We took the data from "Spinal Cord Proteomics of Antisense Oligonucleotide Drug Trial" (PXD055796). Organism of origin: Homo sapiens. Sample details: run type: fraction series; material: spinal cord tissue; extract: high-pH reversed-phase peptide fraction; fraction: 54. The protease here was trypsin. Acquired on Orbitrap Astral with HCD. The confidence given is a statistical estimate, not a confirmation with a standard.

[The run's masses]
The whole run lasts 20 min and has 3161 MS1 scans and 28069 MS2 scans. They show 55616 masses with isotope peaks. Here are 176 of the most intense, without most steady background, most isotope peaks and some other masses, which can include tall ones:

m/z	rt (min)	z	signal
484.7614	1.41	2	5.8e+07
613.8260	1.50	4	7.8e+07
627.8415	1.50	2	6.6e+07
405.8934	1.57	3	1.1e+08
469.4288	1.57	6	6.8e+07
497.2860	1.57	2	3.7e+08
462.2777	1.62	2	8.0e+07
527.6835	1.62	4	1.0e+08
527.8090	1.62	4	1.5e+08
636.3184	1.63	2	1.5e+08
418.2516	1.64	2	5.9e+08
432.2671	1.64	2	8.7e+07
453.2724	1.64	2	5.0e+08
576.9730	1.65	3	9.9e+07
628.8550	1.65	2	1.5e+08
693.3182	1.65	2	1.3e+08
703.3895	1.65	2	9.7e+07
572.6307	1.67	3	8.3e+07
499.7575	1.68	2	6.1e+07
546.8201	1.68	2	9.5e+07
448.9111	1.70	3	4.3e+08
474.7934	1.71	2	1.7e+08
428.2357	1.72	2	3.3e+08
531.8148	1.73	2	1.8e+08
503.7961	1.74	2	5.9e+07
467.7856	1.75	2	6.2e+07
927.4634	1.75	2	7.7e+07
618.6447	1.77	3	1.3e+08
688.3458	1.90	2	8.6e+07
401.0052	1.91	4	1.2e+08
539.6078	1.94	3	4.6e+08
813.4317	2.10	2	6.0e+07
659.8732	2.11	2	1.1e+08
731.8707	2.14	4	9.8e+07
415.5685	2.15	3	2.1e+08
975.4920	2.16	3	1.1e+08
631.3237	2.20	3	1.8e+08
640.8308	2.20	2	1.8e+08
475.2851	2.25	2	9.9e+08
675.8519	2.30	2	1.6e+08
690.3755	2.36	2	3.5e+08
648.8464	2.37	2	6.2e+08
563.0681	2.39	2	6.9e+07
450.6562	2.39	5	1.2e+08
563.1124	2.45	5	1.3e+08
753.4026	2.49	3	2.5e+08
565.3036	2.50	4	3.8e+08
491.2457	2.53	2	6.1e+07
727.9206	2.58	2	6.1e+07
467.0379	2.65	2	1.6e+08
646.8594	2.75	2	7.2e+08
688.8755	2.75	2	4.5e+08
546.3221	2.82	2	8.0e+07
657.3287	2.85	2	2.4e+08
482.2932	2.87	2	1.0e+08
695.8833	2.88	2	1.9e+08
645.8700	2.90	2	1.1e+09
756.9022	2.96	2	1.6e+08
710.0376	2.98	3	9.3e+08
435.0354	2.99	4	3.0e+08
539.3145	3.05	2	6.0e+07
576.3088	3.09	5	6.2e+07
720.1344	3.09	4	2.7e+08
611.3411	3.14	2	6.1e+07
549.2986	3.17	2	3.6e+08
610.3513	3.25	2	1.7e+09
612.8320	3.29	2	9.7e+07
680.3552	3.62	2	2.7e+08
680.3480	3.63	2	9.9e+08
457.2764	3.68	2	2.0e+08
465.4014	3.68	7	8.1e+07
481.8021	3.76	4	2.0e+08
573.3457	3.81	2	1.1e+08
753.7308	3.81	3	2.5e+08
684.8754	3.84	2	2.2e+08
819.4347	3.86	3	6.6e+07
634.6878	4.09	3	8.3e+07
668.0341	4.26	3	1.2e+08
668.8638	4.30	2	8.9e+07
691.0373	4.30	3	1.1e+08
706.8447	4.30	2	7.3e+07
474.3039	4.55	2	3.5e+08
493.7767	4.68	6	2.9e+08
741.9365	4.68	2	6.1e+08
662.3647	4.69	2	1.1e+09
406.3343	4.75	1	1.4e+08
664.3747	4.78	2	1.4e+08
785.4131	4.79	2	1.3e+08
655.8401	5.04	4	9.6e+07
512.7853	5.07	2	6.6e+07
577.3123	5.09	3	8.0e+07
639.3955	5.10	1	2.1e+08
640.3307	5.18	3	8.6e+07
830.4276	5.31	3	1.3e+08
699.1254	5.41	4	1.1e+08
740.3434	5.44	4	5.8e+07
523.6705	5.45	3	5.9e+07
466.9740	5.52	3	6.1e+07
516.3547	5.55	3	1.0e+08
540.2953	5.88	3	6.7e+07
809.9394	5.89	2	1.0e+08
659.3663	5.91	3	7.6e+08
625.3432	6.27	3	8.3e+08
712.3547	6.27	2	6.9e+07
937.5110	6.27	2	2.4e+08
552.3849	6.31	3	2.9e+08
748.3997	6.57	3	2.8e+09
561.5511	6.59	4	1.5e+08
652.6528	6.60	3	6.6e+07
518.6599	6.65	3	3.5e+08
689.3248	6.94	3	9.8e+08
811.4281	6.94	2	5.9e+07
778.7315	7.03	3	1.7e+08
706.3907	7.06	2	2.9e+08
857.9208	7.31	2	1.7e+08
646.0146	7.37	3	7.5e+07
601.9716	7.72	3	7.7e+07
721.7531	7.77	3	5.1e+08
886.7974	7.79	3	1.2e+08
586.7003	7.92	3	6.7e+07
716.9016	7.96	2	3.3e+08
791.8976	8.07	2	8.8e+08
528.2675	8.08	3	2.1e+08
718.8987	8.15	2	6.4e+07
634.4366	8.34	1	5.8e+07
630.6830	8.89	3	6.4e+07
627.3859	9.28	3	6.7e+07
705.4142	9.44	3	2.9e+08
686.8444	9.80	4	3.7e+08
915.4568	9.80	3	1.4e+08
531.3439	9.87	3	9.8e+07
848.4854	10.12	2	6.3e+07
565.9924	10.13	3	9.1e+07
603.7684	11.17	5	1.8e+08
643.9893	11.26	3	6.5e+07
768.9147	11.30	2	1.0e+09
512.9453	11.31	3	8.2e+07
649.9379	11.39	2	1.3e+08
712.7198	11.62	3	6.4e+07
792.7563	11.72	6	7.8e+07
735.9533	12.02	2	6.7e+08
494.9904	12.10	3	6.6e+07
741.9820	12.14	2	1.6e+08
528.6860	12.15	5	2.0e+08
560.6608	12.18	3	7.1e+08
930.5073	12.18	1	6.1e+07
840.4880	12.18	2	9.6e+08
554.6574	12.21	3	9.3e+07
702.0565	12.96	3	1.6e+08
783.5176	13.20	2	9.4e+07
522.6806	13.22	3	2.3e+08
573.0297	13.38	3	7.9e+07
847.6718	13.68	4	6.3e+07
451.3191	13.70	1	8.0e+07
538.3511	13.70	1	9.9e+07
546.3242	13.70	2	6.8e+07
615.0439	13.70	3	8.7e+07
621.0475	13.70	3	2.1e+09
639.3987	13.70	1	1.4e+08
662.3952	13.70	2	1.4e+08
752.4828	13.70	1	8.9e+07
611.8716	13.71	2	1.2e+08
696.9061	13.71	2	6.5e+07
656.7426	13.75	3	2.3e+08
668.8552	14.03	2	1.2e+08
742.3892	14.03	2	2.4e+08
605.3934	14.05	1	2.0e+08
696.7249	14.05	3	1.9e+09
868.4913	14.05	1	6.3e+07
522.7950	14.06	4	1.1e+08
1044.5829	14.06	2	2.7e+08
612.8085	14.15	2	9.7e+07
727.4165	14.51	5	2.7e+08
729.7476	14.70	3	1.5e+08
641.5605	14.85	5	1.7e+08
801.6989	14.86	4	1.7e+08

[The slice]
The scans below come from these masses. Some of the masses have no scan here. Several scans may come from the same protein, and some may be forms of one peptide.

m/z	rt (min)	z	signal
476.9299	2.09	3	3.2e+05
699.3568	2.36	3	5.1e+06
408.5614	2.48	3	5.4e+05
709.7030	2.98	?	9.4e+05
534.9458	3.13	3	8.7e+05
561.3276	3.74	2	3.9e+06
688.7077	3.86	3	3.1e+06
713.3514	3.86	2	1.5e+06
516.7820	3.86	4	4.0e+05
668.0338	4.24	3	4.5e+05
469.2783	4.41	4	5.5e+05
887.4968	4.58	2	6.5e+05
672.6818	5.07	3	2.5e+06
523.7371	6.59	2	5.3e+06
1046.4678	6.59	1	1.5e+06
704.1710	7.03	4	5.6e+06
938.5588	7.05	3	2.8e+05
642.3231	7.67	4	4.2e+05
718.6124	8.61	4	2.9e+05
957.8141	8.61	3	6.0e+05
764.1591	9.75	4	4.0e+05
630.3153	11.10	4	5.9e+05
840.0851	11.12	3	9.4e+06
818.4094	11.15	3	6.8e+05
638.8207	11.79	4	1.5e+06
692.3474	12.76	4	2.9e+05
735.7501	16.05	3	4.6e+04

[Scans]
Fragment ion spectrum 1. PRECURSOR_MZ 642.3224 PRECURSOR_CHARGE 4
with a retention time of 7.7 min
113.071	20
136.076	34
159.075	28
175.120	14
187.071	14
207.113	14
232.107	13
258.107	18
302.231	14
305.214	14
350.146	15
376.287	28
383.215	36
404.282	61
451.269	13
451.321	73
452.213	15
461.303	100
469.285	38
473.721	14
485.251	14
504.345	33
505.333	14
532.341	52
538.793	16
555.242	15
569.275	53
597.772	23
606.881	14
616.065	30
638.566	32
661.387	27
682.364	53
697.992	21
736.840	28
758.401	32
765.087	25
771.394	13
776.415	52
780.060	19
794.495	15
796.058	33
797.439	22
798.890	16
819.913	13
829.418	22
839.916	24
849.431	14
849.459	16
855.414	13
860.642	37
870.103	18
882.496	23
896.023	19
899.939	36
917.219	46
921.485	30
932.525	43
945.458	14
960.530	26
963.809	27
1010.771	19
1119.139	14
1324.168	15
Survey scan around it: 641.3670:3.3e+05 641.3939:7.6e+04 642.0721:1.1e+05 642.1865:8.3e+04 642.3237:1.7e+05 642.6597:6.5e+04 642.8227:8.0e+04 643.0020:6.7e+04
Identified fragments: 175.120 y1, 383.215 y3, 569.275 y5, 682.364 y6, 404.282 b1, 461.303 b2, 532.341 b3, 661.387 b4, 776.415 b5, 758.401 b5-H2O, 376.287 a1, 504.345 a3, 258.107 int. GAE, 136.076 Y immonium, 305.214 cleaved tag
Possible identities:
1. [+304.2071]-VGAEDADGIDM[+15.9949]AYRVLADHAR at M+1: probable
From: Alanine--tRNA ligase, cytoplasmic (AARS1, P49588)

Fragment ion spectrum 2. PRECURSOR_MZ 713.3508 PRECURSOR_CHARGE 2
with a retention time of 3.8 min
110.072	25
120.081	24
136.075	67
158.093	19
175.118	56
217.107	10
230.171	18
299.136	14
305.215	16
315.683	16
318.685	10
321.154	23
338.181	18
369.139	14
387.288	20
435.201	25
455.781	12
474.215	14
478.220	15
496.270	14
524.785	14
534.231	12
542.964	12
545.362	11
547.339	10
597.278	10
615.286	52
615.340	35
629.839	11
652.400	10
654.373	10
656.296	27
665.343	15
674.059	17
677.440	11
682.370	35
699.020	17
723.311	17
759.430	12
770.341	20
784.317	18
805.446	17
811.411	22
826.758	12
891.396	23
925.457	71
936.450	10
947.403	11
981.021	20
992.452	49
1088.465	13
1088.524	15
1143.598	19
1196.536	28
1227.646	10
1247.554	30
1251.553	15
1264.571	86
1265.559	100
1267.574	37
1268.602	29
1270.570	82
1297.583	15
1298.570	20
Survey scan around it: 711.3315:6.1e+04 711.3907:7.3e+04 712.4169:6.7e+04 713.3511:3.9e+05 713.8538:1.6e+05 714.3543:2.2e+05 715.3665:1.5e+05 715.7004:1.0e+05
Identified fragments: 175.118 y1, 338.181 y2, 615.286 y4, 891.396 y6, 992.452 y7, 682.370 b3, 811.411 b4, 925.457 b5, 1088.524 b6, 158.093 y1-NH3, 321.154 y2-NH3, 597.278 y4-H2O, 654.373 a3, 120.081 F immonium, 136.075 Y immonium, 305.215 cleaved tag
Possible identities:
1. [+304.2071]-ETFENYYR: confident
From: Exocyst complex component 6B (EXOC6B, Q9Y2D4) (or a close relative)

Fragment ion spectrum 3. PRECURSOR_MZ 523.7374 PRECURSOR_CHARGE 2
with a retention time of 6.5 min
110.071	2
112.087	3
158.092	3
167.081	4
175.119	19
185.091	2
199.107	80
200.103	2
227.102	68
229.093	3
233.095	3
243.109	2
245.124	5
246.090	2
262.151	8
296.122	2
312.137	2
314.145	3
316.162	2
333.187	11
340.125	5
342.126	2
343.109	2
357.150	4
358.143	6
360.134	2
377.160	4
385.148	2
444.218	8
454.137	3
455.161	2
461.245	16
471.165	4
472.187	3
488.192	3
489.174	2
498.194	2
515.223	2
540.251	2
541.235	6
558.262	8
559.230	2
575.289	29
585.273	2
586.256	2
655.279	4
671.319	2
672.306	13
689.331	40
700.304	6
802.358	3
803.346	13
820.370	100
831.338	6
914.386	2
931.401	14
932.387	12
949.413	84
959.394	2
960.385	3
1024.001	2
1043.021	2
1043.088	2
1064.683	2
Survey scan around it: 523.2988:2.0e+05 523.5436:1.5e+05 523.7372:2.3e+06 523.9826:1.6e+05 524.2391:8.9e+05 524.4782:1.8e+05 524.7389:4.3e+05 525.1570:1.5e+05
Identified fragments: 175.119 y1, 262.151 y2, 333.187 y3, 575.289 y6, 472.187 b4, 158.092 y1-NH3, 245.124 y2-NH3, 316.162 y3-NH3, 558.262 y6-NH3, 455.161 b4-NH3, 515.223 prec-NH3^2+, 112.087 R-NH3 immonium
Possible identities:
1. [+42.0106]-M[+15.9949]QGPAGNASR: probable
From: Store-operated calcium entry regulator STIMATE (STIMATE, Q86TL2)

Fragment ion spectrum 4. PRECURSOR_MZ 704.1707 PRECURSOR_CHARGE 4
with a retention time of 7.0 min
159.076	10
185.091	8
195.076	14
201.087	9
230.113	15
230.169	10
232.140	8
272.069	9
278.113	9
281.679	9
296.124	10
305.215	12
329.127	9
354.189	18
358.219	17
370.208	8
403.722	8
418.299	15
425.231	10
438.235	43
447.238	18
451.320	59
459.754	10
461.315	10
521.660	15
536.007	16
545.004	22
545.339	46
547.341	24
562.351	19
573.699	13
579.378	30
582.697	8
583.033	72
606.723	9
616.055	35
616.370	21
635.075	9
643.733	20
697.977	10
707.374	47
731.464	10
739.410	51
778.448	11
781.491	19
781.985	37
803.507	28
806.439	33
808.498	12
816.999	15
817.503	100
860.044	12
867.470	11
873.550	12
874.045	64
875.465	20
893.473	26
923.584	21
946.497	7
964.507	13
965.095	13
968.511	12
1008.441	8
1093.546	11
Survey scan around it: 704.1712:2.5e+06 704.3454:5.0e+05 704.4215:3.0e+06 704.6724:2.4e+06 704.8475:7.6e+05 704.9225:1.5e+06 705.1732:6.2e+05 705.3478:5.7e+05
Identified fragments: 451.320 y1, 579.378 y2, 739.410 y3, 370.208 y3^2+, 867.470 y4, 968.511 y5, 461.315 b1, 731.464 b7^2+, 781.985 b8^2+, 521.660 b8^3+, 817.503 b9^2+, 545.339 b9^3+, 874.045 b10^2+, 583.033 b10^3+, 923.584 b11^2+, 616.055 b11^3+, 562.351 y2-NH3, 281.679 y2-NH3^2+, 808.498 b9-H2O^2+, 965.095 b12-H2O^2+, 230.113 int. TQ, 305.215 cleaved tag
Possible identities:
1. [+304.2071]-RPNK[+304.2071]PLFTALVTQC[+57.0215]QK[+304.2071]: confident
From: NAD(P)H-hydrate epimerase (NAXE, Q8NCW5)

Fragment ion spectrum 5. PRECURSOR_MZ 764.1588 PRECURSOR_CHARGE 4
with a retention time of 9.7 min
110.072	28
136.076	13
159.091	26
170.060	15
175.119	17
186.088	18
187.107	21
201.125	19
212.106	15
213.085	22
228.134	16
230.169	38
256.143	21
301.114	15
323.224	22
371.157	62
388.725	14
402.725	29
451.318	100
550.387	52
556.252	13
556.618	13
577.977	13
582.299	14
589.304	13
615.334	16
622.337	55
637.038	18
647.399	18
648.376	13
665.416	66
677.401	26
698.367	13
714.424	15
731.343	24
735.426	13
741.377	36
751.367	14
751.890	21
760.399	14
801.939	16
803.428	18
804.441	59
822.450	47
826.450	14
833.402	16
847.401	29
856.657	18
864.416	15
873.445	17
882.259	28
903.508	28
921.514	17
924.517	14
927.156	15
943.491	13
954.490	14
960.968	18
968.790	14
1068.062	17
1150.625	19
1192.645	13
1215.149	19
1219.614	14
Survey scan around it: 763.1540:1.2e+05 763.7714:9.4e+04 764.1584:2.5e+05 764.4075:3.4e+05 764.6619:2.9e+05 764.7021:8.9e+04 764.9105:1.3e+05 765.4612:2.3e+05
Identified fragments: 451.318 y1, 550.387 y2, 665.416 y3, 1192.645 y8, 622.337 b3, 735.426 b4, 822.450 b5, 921.514 b6, 1150.625 b8, 647.399 y3-H2O, 943.491 y15-H2O^2+, 804.441 b5-H2O, 903.508 b6-H2O, 301.114 int. QDG, 371.157 int. PSAD
Possible identities:
1. [+304.2071]-TTDLSVQTPSADLEVQDGQVDVK[+304.2071]: probable
From: Protein AHNAK2 (AHNAK2, Q8IVF2)

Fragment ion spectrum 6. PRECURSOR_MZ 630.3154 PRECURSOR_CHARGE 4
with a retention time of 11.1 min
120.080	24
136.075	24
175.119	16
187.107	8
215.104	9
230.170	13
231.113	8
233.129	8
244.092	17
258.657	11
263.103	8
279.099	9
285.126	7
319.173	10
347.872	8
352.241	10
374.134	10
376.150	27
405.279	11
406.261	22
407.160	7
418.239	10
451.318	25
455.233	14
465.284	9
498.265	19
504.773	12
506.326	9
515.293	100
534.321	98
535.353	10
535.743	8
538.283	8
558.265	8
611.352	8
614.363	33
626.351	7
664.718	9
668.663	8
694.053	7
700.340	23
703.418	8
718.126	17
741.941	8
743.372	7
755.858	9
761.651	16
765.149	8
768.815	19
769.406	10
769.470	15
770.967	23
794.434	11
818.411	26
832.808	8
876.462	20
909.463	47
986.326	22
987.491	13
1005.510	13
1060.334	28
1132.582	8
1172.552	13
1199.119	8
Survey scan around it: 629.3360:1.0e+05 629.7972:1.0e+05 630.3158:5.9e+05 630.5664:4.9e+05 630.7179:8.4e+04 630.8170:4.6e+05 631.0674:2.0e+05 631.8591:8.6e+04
Identified fragments: 175.119 y1, 319.173 y3, 418.239 y4, 515.293 y5, 614.363 y6, 876.462 y8, 1005.510 y9, 755.858 y13^2+, 406.261 b1, 534.321 b2, 794.434 b4, 909.463 b5, 498.265 y5-NH3, 987.491 y9-H2O, 506.326 a2, 187.107 int. DV-CO, 215.104 int. DV, 244.092 int. DQ, 263.103 int. FD, 279.099 int. YD, 376.150 int. PYD, 120.080 F immonium, 136.075 Y immonium
Possible identities:
1. [+304.2071]-TQPYDVYDQVEFDVPVGSR: confident
From: NADH dehydrogenase [ubiquinone] iron-sulfur protein 2, mitochondrial (NDUFS2, O75306)

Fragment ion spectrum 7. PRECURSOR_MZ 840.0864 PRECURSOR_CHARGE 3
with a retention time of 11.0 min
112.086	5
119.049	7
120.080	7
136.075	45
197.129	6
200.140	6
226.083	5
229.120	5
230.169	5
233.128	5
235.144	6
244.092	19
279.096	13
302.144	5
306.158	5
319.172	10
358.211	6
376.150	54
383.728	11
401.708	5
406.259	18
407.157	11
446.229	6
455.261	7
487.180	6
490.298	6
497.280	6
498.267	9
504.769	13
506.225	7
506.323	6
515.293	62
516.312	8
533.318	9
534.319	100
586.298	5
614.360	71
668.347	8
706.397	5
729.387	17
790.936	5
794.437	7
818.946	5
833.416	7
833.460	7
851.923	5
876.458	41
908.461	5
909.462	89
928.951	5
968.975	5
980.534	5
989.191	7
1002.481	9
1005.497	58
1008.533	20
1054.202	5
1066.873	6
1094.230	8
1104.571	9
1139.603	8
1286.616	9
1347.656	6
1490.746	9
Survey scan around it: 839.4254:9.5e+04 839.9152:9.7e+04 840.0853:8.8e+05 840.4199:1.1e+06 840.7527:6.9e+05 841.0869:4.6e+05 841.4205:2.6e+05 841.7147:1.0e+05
The same neutral mass as scan 6, at another charge and at about the same time. Shared peaks include that scan's b2, b4, b5, y3, y5, y6, y8 and y9.
Identified fragments: 319.172 y3, 515.293 y5, 614.360 y6, 729.387 y7, 876.458 y8, 1005.497 y9, 1104.571 y10, 1347.656 y12, 406.259 b1, 534.319 b2, 794.437 b4, 909.462 b5, 1008.533 b6, 1286.616 b8, 302.144 y3-NH3, 497.280 y5-H2O, 498.267 y5-NH3, 516.312 b2-H2O, 506.323 a2, 980.534 a6, 197.129 int. VP, 229.120 int. VE, 244.092 int. DQ, 279.096 int. YD, 376.150 int. PYD, 407.157 int. YDQ, 506.225 int. VYDQ, 112.086 R-NH3 immonium, 120.080 F immonium, 136.075 Y immonium
Possible identities:
1. [+304.2071]-TQPYDVYDQVEFDVPVGSR: confident
From: NADH dehydrogenase [ubiquinone] iron-sulfur protein 2, mitochondrial (NDUFS2, O75306)

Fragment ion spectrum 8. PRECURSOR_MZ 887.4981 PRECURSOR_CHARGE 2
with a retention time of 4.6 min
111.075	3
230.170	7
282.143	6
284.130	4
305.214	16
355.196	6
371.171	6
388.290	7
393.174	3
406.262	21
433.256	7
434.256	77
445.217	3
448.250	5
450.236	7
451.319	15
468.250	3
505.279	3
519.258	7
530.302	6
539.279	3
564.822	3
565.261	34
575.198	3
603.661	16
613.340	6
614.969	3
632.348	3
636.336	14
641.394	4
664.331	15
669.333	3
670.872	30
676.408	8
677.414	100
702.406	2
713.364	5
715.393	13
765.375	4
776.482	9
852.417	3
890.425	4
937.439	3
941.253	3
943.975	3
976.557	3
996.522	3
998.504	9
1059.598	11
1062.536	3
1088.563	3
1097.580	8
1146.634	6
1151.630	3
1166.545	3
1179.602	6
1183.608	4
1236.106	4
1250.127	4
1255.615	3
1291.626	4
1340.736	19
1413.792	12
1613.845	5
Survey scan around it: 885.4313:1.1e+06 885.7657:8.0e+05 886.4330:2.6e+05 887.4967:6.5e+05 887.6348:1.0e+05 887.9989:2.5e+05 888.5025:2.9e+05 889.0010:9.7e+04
Identified fragments: 451.319 y1, 677.414 y3, 776.482 y4, 1059.598 y7, 530.302 y7^2+, 1146.634 y8, 1340.736 y10, 670.872 y10^2+, 434.256 b1, 715.393 b4, 998.504 b7, 1097.580 b8, 613.340 y9-H2O^2+, 406.262 a1, 282.143 int. PPS, 450.236 int. PPSPA, 565.261 int. PPSPAD, 305.214 cleaved tag
Possible identities:
1. [+304.2071]-EPPSPADVPEK[+304.2071]: confident
From: Phosphofurin acidic cluster sorting protein 2 (PACS2, Q86VP3)

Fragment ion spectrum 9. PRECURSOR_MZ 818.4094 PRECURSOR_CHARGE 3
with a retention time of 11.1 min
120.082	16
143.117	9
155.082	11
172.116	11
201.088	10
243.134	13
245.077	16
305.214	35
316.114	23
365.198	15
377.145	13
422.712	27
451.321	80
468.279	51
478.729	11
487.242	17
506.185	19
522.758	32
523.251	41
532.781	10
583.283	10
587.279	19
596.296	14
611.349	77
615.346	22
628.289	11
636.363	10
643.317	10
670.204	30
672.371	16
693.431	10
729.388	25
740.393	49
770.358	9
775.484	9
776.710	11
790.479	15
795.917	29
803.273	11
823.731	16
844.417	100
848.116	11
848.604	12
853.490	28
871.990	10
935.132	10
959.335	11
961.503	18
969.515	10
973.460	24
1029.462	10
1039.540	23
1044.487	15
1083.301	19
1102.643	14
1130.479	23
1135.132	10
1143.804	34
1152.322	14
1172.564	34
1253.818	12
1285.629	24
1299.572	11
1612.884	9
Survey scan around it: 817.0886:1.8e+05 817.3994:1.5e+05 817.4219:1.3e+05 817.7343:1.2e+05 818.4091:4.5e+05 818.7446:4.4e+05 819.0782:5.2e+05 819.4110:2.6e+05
Identified fragments: 451.321 y1, 611.349 y2, 740.393 y3, 853.490 y4, 1039.540 y6, 468.279 b1, 615.346 b2, 672.371 b3, 729.388 b4, 844.417 b5, 973.460 b6, 1044.487 b7, 1172.564 b9, 1285.629 b10, 201.088 int. EA, 243.134 int. LE, 245.077 int. DE, 316.114 int. DEA, 377.145 int. FGGD, 120.082 F immonium, 305.214 cleaved tag
Possible identities:
1. [+304.2071]-YFGGDEAAGLEADLEC[+57.0215]K[+304.2071]: confident
From: Alanine--tRNA ligase, cytoplasmic (AARS1, P49588)

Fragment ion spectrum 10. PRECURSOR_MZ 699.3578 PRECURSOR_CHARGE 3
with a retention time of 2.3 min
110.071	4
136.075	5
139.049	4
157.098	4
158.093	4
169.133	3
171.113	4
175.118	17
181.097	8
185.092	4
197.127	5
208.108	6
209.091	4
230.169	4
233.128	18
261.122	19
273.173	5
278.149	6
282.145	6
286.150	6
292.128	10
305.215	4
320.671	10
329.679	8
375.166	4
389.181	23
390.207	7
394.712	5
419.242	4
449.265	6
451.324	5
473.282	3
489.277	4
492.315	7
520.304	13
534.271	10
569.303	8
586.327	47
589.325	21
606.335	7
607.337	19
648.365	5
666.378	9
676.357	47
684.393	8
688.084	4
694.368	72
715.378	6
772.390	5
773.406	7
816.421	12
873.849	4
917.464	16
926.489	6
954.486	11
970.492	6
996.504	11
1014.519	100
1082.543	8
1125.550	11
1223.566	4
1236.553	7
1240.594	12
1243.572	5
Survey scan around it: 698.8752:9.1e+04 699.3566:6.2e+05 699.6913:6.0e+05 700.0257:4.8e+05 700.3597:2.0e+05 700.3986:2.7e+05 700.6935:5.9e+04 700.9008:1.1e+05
Identified fragments: 175.118 y1, 390.207 y3, 489.277 y4, 586.327 y5, 715.378 y6, 816.421 y7, 917.464 y8, 1014.519 y9, 449.265 b2, 520.304 b3, 607.337 b4, 694.368 b5, 954.486 b7, 1082.543 b8, 158.093 y1-NH3, 286.150 y2-NH3, 569.303 y5-NH3, 996.504 y9-H2O, 1125.550 y10-NH3, 589.325 b4-H2O, 676.357 b5-H2O, 773.406 b6-H2O, 492.315 a3, 926.489 a7, 157.098 int. SP-CO, 169.133 int. PV-CO, 185.092 int. SP, 197.127 int. PV, 233.128 int. PY-CO, 261.122 int. PY, 292.128 int. YQ, 389.181 int. PYQ, 136.075 Y immonium, 305.215 cleaved tag
Possible identities:
1. [+304.2071]-SGASSPYQPTTEPVSQR: confident
From: CKLF-like MARVEL transmembrane domain-containing protein 4 (CMTM4, Q8IZR5)

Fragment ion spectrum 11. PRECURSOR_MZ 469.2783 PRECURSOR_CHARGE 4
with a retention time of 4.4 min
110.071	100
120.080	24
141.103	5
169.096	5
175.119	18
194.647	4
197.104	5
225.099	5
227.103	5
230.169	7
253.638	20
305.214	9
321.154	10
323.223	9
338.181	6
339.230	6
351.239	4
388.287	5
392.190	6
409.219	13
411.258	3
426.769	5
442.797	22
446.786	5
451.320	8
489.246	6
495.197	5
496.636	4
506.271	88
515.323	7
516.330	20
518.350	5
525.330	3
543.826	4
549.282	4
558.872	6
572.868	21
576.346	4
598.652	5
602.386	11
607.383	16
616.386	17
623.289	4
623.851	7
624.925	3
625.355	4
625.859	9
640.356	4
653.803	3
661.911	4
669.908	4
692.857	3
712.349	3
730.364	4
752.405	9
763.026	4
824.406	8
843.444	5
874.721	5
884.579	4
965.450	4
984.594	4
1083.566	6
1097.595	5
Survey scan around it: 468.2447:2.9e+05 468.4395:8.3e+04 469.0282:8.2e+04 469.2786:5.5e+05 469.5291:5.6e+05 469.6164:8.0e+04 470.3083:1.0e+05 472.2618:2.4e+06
Identified fragments: 175.119 y1, 338.181 y2, 409.219 y3, 506.271 y4, 253.638 y4^2+, 730.364 y6, 843.444 y7, 884.579 b2, 442.797 b2^2+, 516.330 b3^2+, 572.868 b4^2+, 616.386 b5^2+, 321.154 y2-NH3, 392.190 y3-NH3, 489.246 y4-NH3, 712.349 y6-H2O, 607.383 b5-H2O^2+, 141.103 int. PA-CO, 169.096 int. PA, 197.104 int. SH-CO, 225.099 int. SH, 110.071 H immonium, 120.080 F immonium, 305.214 cleaved tag
Possible identities:
1. [+304.2071]-K[+304.2071]FFLSHPAYR: confident
From: Dynamin-2 (DNM2, P50570) (or a close relative)

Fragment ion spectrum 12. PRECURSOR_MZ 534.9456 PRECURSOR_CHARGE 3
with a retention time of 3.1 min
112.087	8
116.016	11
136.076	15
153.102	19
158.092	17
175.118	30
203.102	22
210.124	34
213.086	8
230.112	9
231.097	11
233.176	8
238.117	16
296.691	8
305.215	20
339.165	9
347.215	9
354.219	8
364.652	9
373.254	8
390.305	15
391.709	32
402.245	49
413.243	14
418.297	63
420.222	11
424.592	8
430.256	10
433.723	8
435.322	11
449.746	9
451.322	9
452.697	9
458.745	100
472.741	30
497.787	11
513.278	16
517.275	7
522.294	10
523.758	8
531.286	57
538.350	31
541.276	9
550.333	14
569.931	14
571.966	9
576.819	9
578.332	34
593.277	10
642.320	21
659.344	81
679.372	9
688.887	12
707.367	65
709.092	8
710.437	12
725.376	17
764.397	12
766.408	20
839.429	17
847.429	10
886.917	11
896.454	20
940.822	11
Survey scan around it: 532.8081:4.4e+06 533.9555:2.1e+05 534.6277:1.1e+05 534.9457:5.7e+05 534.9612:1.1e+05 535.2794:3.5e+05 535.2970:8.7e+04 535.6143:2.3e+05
Identified fragments: 175.118 y1, 402.245 y4, 531.286 y5, 659.344 y6, 839.429 y8, 420.222 y8^2+, 896.454 y9, 418.297 b1, 578.332 b2, 707.367 b3, 764.397 b4, 847.429 b5, 158.092 y1-NH3, 513.278 y5-H2O, 642.320 y6-NH3, 390.305 a1, 550.333 a2, 679.372 a3, 238.117 int. GT[-18.0106]P, 112.087 R-NH3 immonium, 305.215 cleaved tag
Possible identities:
1. [+304.2071]-LC[+57.0215]EGT[-18.0106]PQEGGLR: probable
From: Protein AHNAK2 (AHNAK2, Q8IVF2)

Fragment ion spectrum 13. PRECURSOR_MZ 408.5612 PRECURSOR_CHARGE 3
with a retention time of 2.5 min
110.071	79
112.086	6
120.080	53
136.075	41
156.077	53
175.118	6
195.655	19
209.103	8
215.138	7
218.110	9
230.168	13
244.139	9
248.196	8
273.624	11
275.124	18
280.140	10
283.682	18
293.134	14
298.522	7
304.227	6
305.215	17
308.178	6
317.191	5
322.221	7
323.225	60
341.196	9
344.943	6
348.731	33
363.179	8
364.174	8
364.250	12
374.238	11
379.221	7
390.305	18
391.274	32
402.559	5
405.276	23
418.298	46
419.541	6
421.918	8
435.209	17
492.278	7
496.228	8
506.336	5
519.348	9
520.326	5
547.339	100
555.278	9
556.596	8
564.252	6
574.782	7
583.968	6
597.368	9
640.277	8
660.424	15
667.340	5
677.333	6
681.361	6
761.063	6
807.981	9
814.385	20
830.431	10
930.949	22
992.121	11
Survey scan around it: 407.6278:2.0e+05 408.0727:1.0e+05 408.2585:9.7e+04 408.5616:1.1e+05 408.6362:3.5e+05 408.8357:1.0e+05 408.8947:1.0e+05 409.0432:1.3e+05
Identified fragments: 156.077 y1, 293.134 y2, 364.174 y3, 435.209 y4, 218.110 y4^2+, 564.252 y5, 677.333 y6, 418.298 b1, 547.339 b2, 660.424 b3, 275.124 y2-H2O, 273.624 y5-H2O^2+, 390.305 a1, 519.348 a2, 402.559 prec-H2O^3+, 280.140 int. AAH, 110.071 H immonium, 305.215 cleaved tag
Possible identities:
1. [+304.2071]-IELEAAHH: confident
From: Nicotinamide phosphoribosyltransferase (NAMPT, P43490)

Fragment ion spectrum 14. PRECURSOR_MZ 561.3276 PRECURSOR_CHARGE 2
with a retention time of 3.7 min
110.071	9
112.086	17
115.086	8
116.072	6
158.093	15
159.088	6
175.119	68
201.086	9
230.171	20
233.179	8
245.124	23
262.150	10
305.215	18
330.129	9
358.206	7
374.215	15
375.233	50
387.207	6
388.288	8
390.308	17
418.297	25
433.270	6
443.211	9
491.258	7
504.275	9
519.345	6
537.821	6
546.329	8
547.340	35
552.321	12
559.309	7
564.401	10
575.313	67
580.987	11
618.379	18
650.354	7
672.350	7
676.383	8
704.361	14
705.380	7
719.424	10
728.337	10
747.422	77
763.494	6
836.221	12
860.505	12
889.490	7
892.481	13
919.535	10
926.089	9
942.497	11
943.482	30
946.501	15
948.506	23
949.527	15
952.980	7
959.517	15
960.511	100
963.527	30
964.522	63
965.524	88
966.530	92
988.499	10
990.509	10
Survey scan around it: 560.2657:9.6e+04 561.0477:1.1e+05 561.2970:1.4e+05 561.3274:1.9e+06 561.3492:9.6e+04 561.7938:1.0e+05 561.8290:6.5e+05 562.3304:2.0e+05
Identified fragments: 175.119 y1, 262.150 y2, 375.233 y3, 504.275 y4, 575.313 y5, 704.361 y6, 418.297 b1, 547.340 b2, 618.379 b3, 747.422 b4, 860.505 b5, 158.093 y1-NH3, 245.124 y2-NH3, 358.206 y3-NH3, 390.308 a1, 519.345 a2, 719.424 a4, 552.321 prec-H2O^2+, 330.129 int. EAE, 443.211 int. EAEL, 112.086 R-NH3 immonium, 305.215 cleaved tag
Possible identities:
1. [+304.2071]-LEAELSR: confident
From: Kinesin heavy chain isoform 5A (KIF5A, Q12840) (or a close relative)

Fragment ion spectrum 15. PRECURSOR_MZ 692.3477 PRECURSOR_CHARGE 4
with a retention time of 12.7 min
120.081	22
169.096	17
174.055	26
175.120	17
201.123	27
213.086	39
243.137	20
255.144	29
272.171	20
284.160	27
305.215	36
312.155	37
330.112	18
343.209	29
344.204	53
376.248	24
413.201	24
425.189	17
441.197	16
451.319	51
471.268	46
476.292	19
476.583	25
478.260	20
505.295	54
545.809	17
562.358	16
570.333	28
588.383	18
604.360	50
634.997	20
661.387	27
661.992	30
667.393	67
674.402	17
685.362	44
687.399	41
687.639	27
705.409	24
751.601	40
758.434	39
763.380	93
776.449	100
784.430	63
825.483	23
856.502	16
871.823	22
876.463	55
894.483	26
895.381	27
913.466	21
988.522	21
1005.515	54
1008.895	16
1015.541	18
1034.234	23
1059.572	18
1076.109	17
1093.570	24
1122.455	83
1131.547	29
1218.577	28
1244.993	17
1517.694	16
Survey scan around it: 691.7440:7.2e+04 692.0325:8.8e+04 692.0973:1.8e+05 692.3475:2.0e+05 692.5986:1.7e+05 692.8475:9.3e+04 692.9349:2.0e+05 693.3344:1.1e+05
Identified fragments: 175.120 y1, 272.171 y2, 343.209 y3, 471.268 y4, 570.333 y5, 685.362 y6, 784.430 y7, 913.466 y8, 1131.547 y10, 1218.577 y11, 376.248 b1, 505.295 b2, 604.360 b3, 705.409 b4, 776.449 b5, 988.522 b7, 255.144 y2-NH3, 687.399 b4-H2O, 758.434 b5-H2O, 312.155 int. PDV, 441.197 int. PDVE, 305.215 cleaved tag
Possible identities:
1. [+304.2071]-AEVTAPDVEMSLSSMEVDVQAPR at M+1: confident
From: Protein AHNAK2 (AHNAK2, Q8IVF2)

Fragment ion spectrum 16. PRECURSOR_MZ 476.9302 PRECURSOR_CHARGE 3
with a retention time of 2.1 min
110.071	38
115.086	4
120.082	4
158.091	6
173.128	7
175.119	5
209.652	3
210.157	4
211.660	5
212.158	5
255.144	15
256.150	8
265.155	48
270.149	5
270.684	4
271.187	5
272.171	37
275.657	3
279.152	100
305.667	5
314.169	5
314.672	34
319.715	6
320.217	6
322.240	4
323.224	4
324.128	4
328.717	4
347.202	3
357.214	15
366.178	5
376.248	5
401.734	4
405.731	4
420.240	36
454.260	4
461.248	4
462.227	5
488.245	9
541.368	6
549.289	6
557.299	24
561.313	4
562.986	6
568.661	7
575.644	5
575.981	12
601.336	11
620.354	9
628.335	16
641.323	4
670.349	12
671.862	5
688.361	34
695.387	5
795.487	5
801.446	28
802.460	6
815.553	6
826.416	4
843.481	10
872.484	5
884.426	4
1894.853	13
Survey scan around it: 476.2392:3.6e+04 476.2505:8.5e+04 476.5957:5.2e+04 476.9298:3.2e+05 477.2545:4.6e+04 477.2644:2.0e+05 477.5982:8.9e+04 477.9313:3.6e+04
Identified fragments: 175.119 y1, 272.171 y2, 488.245 y4, 601.336 y5, 688.361 y6, 801.446 y7, 872.484 y8, 420.240 b1, 557.299 b2, 279.152 b2^2+, 628.335 b3, 314.672 b3^2+, 158.091 y1-NH3, 255.144 y2-NH3, 670.349 y6-H2O, 270.149 b2-H2O^2+, 305.667 b3-H2O^2+, 110.071 H immonium
Possible identities:
1. [+304.2071]-DHAISLSEPR: confident
From: Protein PRRC2C (PRRC2C, Q9Y520)

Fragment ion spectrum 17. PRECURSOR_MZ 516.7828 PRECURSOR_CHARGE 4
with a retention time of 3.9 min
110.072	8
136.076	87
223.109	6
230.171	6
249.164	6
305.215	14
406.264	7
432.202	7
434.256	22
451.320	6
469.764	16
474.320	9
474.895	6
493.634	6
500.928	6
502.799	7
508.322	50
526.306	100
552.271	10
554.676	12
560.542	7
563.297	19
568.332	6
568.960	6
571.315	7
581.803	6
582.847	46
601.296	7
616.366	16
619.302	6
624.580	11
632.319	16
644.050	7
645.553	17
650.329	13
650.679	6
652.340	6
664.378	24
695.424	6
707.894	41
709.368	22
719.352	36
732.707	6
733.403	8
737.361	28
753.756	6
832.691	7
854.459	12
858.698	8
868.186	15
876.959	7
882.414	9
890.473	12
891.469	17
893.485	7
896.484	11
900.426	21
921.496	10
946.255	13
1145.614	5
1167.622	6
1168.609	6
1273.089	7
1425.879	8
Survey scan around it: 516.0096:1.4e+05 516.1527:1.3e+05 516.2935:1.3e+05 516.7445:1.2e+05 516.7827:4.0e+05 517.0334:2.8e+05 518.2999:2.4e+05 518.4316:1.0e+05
Identified fragments: 451.320 y1, 469.764 y5^2+, 526.306 y6^2+, 582.847 y7^2+, 664.378 y8^2+, 707.894 y9^2+, 434.256 b1, 563.297 b2, 650.329 b3, 737.361 b4, 900.426 b5, 921.496 y5-NH3, 632.319 b3-H2O, 719.352 b4-H2O, 882.414 b5-H2O, 406.264 a1, 709.368 a4, 136.076 Y immonium, 305.215 cleaved tag
Possible identities:
1. [+304.2071]-EESSYILESN[+0.9840]RK[+304.2071]: probable
From: Protein RUFY3 (RUFY3, Q7L099)

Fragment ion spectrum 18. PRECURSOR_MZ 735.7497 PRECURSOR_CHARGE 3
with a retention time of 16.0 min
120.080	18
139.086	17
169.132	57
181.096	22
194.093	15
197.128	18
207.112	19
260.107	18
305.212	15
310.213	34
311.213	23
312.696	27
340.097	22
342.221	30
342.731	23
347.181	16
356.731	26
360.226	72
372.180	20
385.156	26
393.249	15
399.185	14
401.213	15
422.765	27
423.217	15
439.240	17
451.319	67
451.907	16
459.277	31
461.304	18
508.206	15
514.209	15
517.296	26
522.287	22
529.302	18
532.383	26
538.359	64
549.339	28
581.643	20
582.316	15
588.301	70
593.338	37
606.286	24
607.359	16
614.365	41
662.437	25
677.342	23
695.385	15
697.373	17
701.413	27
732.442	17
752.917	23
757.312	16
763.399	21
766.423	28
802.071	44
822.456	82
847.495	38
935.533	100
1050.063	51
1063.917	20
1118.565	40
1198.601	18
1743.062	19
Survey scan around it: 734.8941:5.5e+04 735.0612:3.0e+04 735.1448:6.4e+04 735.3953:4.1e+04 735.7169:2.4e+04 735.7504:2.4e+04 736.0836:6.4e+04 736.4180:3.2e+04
Identified fragments: 451.319 y1, 538.359 y2, 701.413 y3, 549.339 b2, 822.456 b4, 935.533 b5, 763.399 y10-H2O^2+, 310.213 int. LPV, 305.212 cleaved tag
Possible identities:
1. [+304.2071]-LMLC[+57.0215]LPVLEMYSK[+304.2071]: confident
From: Exocyst complex component 6B (EXOC6B, Q9Y2D4)

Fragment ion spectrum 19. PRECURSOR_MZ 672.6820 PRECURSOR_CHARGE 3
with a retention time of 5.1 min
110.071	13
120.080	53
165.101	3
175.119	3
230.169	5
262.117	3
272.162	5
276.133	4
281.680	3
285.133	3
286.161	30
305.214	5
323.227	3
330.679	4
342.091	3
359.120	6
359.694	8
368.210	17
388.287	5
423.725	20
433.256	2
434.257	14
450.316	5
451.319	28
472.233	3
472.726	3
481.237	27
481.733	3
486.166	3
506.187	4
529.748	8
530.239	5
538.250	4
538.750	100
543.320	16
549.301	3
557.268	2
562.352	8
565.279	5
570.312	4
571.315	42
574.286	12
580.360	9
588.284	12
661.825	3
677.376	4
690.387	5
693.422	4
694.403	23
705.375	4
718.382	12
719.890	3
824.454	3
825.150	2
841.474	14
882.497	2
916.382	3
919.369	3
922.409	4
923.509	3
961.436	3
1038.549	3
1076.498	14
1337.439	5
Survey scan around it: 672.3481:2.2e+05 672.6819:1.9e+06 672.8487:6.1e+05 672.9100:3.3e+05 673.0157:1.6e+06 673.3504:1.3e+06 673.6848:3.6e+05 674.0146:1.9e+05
Identified fragments: 451.319 y1, 580.360 y2, 694.403 y3, 841.474 y4, 434.257 b1, 571.315 b2, 286.161 b2^2+, 718.382 b3, 359.694 b3^2+, 423.725 b4^2+, 481.237 b5^2+, 1076.498 b6, 538.750 b6^2+, 588.284 b7^2+, 661.825 b8^2+, 562.352 y2-H2O, 281.680 y2-H2O^2+, 677.376 y3-NH3, 923.509 y5-NH3, 1038.549 y6-NH3, 472.233 b5-H2O^2+, 472.726 b5-NH3^2+, 529.748 b6-H2O^2+, 530.239 b6-NH3^2+, 543.320 a2, 690.387 a3, 262.117 int. FN, 276.133 int. FQ, 285.133 int. HF, 359.120 int. QDD, 506.187 int. FQDD, 110.071 H immonium, 120.080 F immonium, 305.214 cleaved tag
Possible identities:
1. [+304.2071]-EHFQDDVFNEK[+304.2071]: confident
From: Nicotinamide phosphoribosyltransferase (NAMPT, P43490)

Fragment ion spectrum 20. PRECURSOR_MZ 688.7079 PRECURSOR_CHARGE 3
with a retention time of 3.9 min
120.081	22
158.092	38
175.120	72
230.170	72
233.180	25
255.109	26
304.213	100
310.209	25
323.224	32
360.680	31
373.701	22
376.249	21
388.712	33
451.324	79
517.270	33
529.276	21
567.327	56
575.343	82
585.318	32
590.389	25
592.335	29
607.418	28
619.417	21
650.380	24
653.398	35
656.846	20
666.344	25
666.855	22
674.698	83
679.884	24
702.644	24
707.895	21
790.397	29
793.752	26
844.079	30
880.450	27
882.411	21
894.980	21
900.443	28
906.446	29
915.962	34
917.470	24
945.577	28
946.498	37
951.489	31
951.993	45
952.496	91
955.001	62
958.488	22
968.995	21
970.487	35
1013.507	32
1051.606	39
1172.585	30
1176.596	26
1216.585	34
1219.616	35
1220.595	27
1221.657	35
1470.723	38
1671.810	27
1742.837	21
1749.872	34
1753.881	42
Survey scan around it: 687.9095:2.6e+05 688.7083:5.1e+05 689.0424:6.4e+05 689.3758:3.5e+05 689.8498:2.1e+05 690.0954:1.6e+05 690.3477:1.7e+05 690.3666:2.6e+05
Identified fragments: 451.324 y1, 607.418 y2, 304.213 y2^2+, 1051.606 y6, 707.895 y9^2+, 1013.507 b6, 590.389 y2-NH3, 882.411 b5-H2O
Possible identities:
1. [+304.2071]-EESSYILESN[+0.9840]RK[+304.2071]: possible
From: Protein RUFY3 (RUFY3, Q7L099), if the peptide is right

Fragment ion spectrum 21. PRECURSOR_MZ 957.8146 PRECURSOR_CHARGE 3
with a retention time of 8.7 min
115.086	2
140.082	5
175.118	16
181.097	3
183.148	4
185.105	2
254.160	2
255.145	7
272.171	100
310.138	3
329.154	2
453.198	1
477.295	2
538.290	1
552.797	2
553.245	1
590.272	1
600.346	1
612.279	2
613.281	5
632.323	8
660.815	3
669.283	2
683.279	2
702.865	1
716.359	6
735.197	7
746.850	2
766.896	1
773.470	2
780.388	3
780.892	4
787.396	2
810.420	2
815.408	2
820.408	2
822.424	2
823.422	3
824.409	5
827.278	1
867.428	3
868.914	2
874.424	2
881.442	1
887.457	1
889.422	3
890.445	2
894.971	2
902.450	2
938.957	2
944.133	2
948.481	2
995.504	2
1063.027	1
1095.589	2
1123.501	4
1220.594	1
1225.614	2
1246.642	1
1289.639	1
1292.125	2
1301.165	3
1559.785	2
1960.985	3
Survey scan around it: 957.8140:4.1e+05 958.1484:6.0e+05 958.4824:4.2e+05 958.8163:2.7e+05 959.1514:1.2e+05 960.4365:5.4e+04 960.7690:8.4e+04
Identified fragments: 175.118 y1, 272.171 y2, 787.396 y7, 1225.614 y11, 632.323 b8^2+, 716.359 b10^2+, 1559.785 b11, 780.388 b11^2+, 889.422 b13^2+, 254.160 y2-H2O, 255.145 y2-NH3, 867.428 y8-NH3, 887.457 b5-NH3, 815.408 b12-NH3^2+, 1292.125 b21-NH3^2+, 477.295 a2, 612.279 int. PAQSMP, 613.281 int. PTELGD, 780.892 b11^2+ isotope
Possible identities:
1. [+304.2071]-AEQDREVMPAQSMPLPTELGDPR: probable
From: Protein AHNAK2 (AHNAK2, Q8IVF2)

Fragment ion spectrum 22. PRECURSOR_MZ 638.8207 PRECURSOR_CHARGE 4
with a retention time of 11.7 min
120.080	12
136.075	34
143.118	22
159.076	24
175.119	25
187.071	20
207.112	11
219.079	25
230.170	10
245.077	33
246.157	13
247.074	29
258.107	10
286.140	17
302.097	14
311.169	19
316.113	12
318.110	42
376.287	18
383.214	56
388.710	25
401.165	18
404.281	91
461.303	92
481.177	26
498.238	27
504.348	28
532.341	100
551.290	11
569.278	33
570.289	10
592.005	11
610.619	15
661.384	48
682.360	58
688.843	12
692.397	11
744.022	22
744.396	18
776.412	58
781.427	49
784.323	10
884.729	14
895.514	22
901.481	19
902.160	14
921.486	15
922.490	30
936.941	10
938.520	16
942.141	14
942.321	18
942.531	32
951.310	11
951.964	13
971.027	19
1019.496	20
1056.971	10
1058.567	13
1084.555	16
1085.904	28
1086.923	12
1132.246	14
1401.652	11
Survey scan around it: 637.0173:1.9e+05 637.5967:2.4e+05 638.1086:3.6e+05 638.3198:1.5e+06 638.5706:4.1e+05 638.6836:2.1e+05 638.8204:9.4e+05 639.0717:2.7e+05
Identified fragments: 175.119 y1, 246.157 y2, 383.214 y3, 498.238 y4, 569.278 y5, 682.360 y6, 781.427 y7, 404.281 b1, 461.303 b2, 532.341 b3, 661.384 b4, 776.412 b5, 1019.496 b8, 376.287 a1, 504.348 a3, 159.076 int. DA-CO, 187.071 int. DA, 219.079 int. DM-CO, 245.077 int. ED, 247.074 int. DM, 258.107 int. GAE, 286.140 int. DGI, 302.097 int. DAD, 316.113 int. AED, 318.110 int. DMA, 401.165 int. DGID, 481.177 int. DMAY, 136.075 Y immonium
Possible identities:
1. [+304.2071]-VGAEDADGIDMAYRVLADHAR at M+3: probable
From: Alanine--tRNA ligase, cytoplasmic (AARS1, P49588)

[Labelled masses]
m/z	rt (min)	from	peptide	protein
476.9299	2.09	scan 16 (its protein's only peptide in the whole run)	[+304.2071]-DHAISLSEPR	PRRC2C (rests on one peptide)
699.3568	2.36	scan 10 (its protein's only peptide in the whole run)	[+304.2071]-SGASSPYQPTTEPVSQR	CMTM4 (rests on one peptide)
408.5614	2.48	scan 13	[+304.2071]-IELEAAHH	NAMPT
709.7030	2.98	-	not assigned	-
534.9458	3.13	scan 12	[+304.2071]-LC[+57.0215]EGT[-18.0106]PQEGGLR	AHNAK2
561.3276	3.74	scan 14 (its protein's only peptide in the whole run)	[+304.2071]-LEAELSR	KIF5A (or a close relative) (rests on one peptide)
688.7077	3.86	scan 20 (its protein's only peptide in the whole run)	[+304.2071]-EESSYILESN[+0.9840]RK[+304.2071] (uncertain)	RUFY3, if the peptide is right (rests on one peptide)
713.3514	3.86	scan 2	[+304.2071]-ETFENYYR	EXOC6B (or a close relative)
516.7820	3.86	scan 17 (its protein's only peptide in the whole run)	[+304.2071]-EESSYILESN[+0.9840]RK[+304.2071]	RUFY3 (rests on one peptide)
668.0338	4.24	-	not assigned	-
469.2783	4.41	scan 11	[+304.2071]-K[+304.2071]FFLSHPAYR	DNM2 (or a close relative)
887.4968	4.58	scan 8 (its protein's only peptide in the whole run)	[+304.2071]-EPPSPADVPEK[+304.2071]	PACS2 (rests on one peptide)
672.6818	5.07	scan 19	[+304.2071]-EHFQDDVFNEK[+304.2071]	NAMPT
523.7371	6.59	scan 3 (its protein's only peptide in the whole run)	[+42.0106]-M[+15.9949]QGPAGNASR	STIMATE (rests on one peptide)
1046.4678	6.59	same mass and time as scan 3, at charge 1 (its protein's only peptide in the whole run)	[+42.0106]-M[+15.9949]QGPAGNASR	STIMATE (rests on one peptide)
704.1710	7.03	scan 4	[+304.2071]-RPNK[+304.2071]PLFTALVTQC[+57.0215]QK[+304.2071]	NAXE
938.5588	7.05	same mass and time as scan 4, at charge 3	[+304.2071]-RPNK[+304.2071]PLFTALVTQC[+57.0215]QK[+304.2071]	NAXE
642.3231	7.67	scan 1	[+304.2071]-VGAEDADGIDM[+15.9949]AYRVLADHAR at M+1	AARS1
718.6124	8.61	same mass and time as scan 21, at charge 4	[+304.2071]-AEQDREVMPAQSMPLPTELGDPR	AHNAK2
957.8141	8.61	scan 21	[+304.2071]-AEQDREVMPAQSMPLPTELGDPR	AHNAK2
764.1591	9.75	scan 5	[+304.2071]-TTDLSVQTPSADLEVQDGQVDVK[+304.2071]	AHNAK2
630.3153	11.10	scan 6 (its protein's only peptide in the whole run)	[+304.2071]-TQPYDVYDQVEFDVPVGSR	NDUFS2 (rests on one peptide)
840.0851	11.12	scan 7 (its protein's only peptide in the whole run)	[+304.2071]-TQPYDVYDQVEFDVPVGSR	NDUFS2 (rests on one peptide)
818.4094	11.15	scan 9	[+304.2071]-YFGGDEAAGLEADLEC[+57.0215]K[+304.2071]	AARS1
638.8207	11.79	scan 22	[+304.2071]-VGAEDADGIDMAYRVLADHAR at M+3	AARS1
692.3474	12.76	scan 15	[+304.2071]-AEVTAPDVEMSLSSMEVDVQAPR at M+1	AHNAK2
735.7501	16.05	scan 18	[+304.2071]-LMLC[+57.0215]LPVLEMYSK[+304.2071]	EXOC6B

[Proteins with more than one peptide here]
- Scans 1, 9 and 22: 2 peptides of Alanine--tRNA ligase, cytoplasmic (AARS1, P49588). These scans cover residues 137-153 and 283-303 of its 968 residues.
- Scans 2 and 18: 2 peptides of Exocyst complex component 6B (EXOC6B, Q9Y2D4). These scans cover residues 134-146 and 309-316 of its 811 residues. 1 of the peptides could also come from a close relative.
- Scans 5, 12, 15 and 21: 4 peptides of Protein AHNAK2 (AHNAK2, Q8IVF2). These scans cover residues 381-415, 720-742 and 2600-2622 of its 5795 residues.
- Scans 13 and 19: 2 peptides of Nicotinamide phosphoribosyltransferase (NAMPT, P43490). These scans cover residues 89-99 and 484-491 of its 491 residues.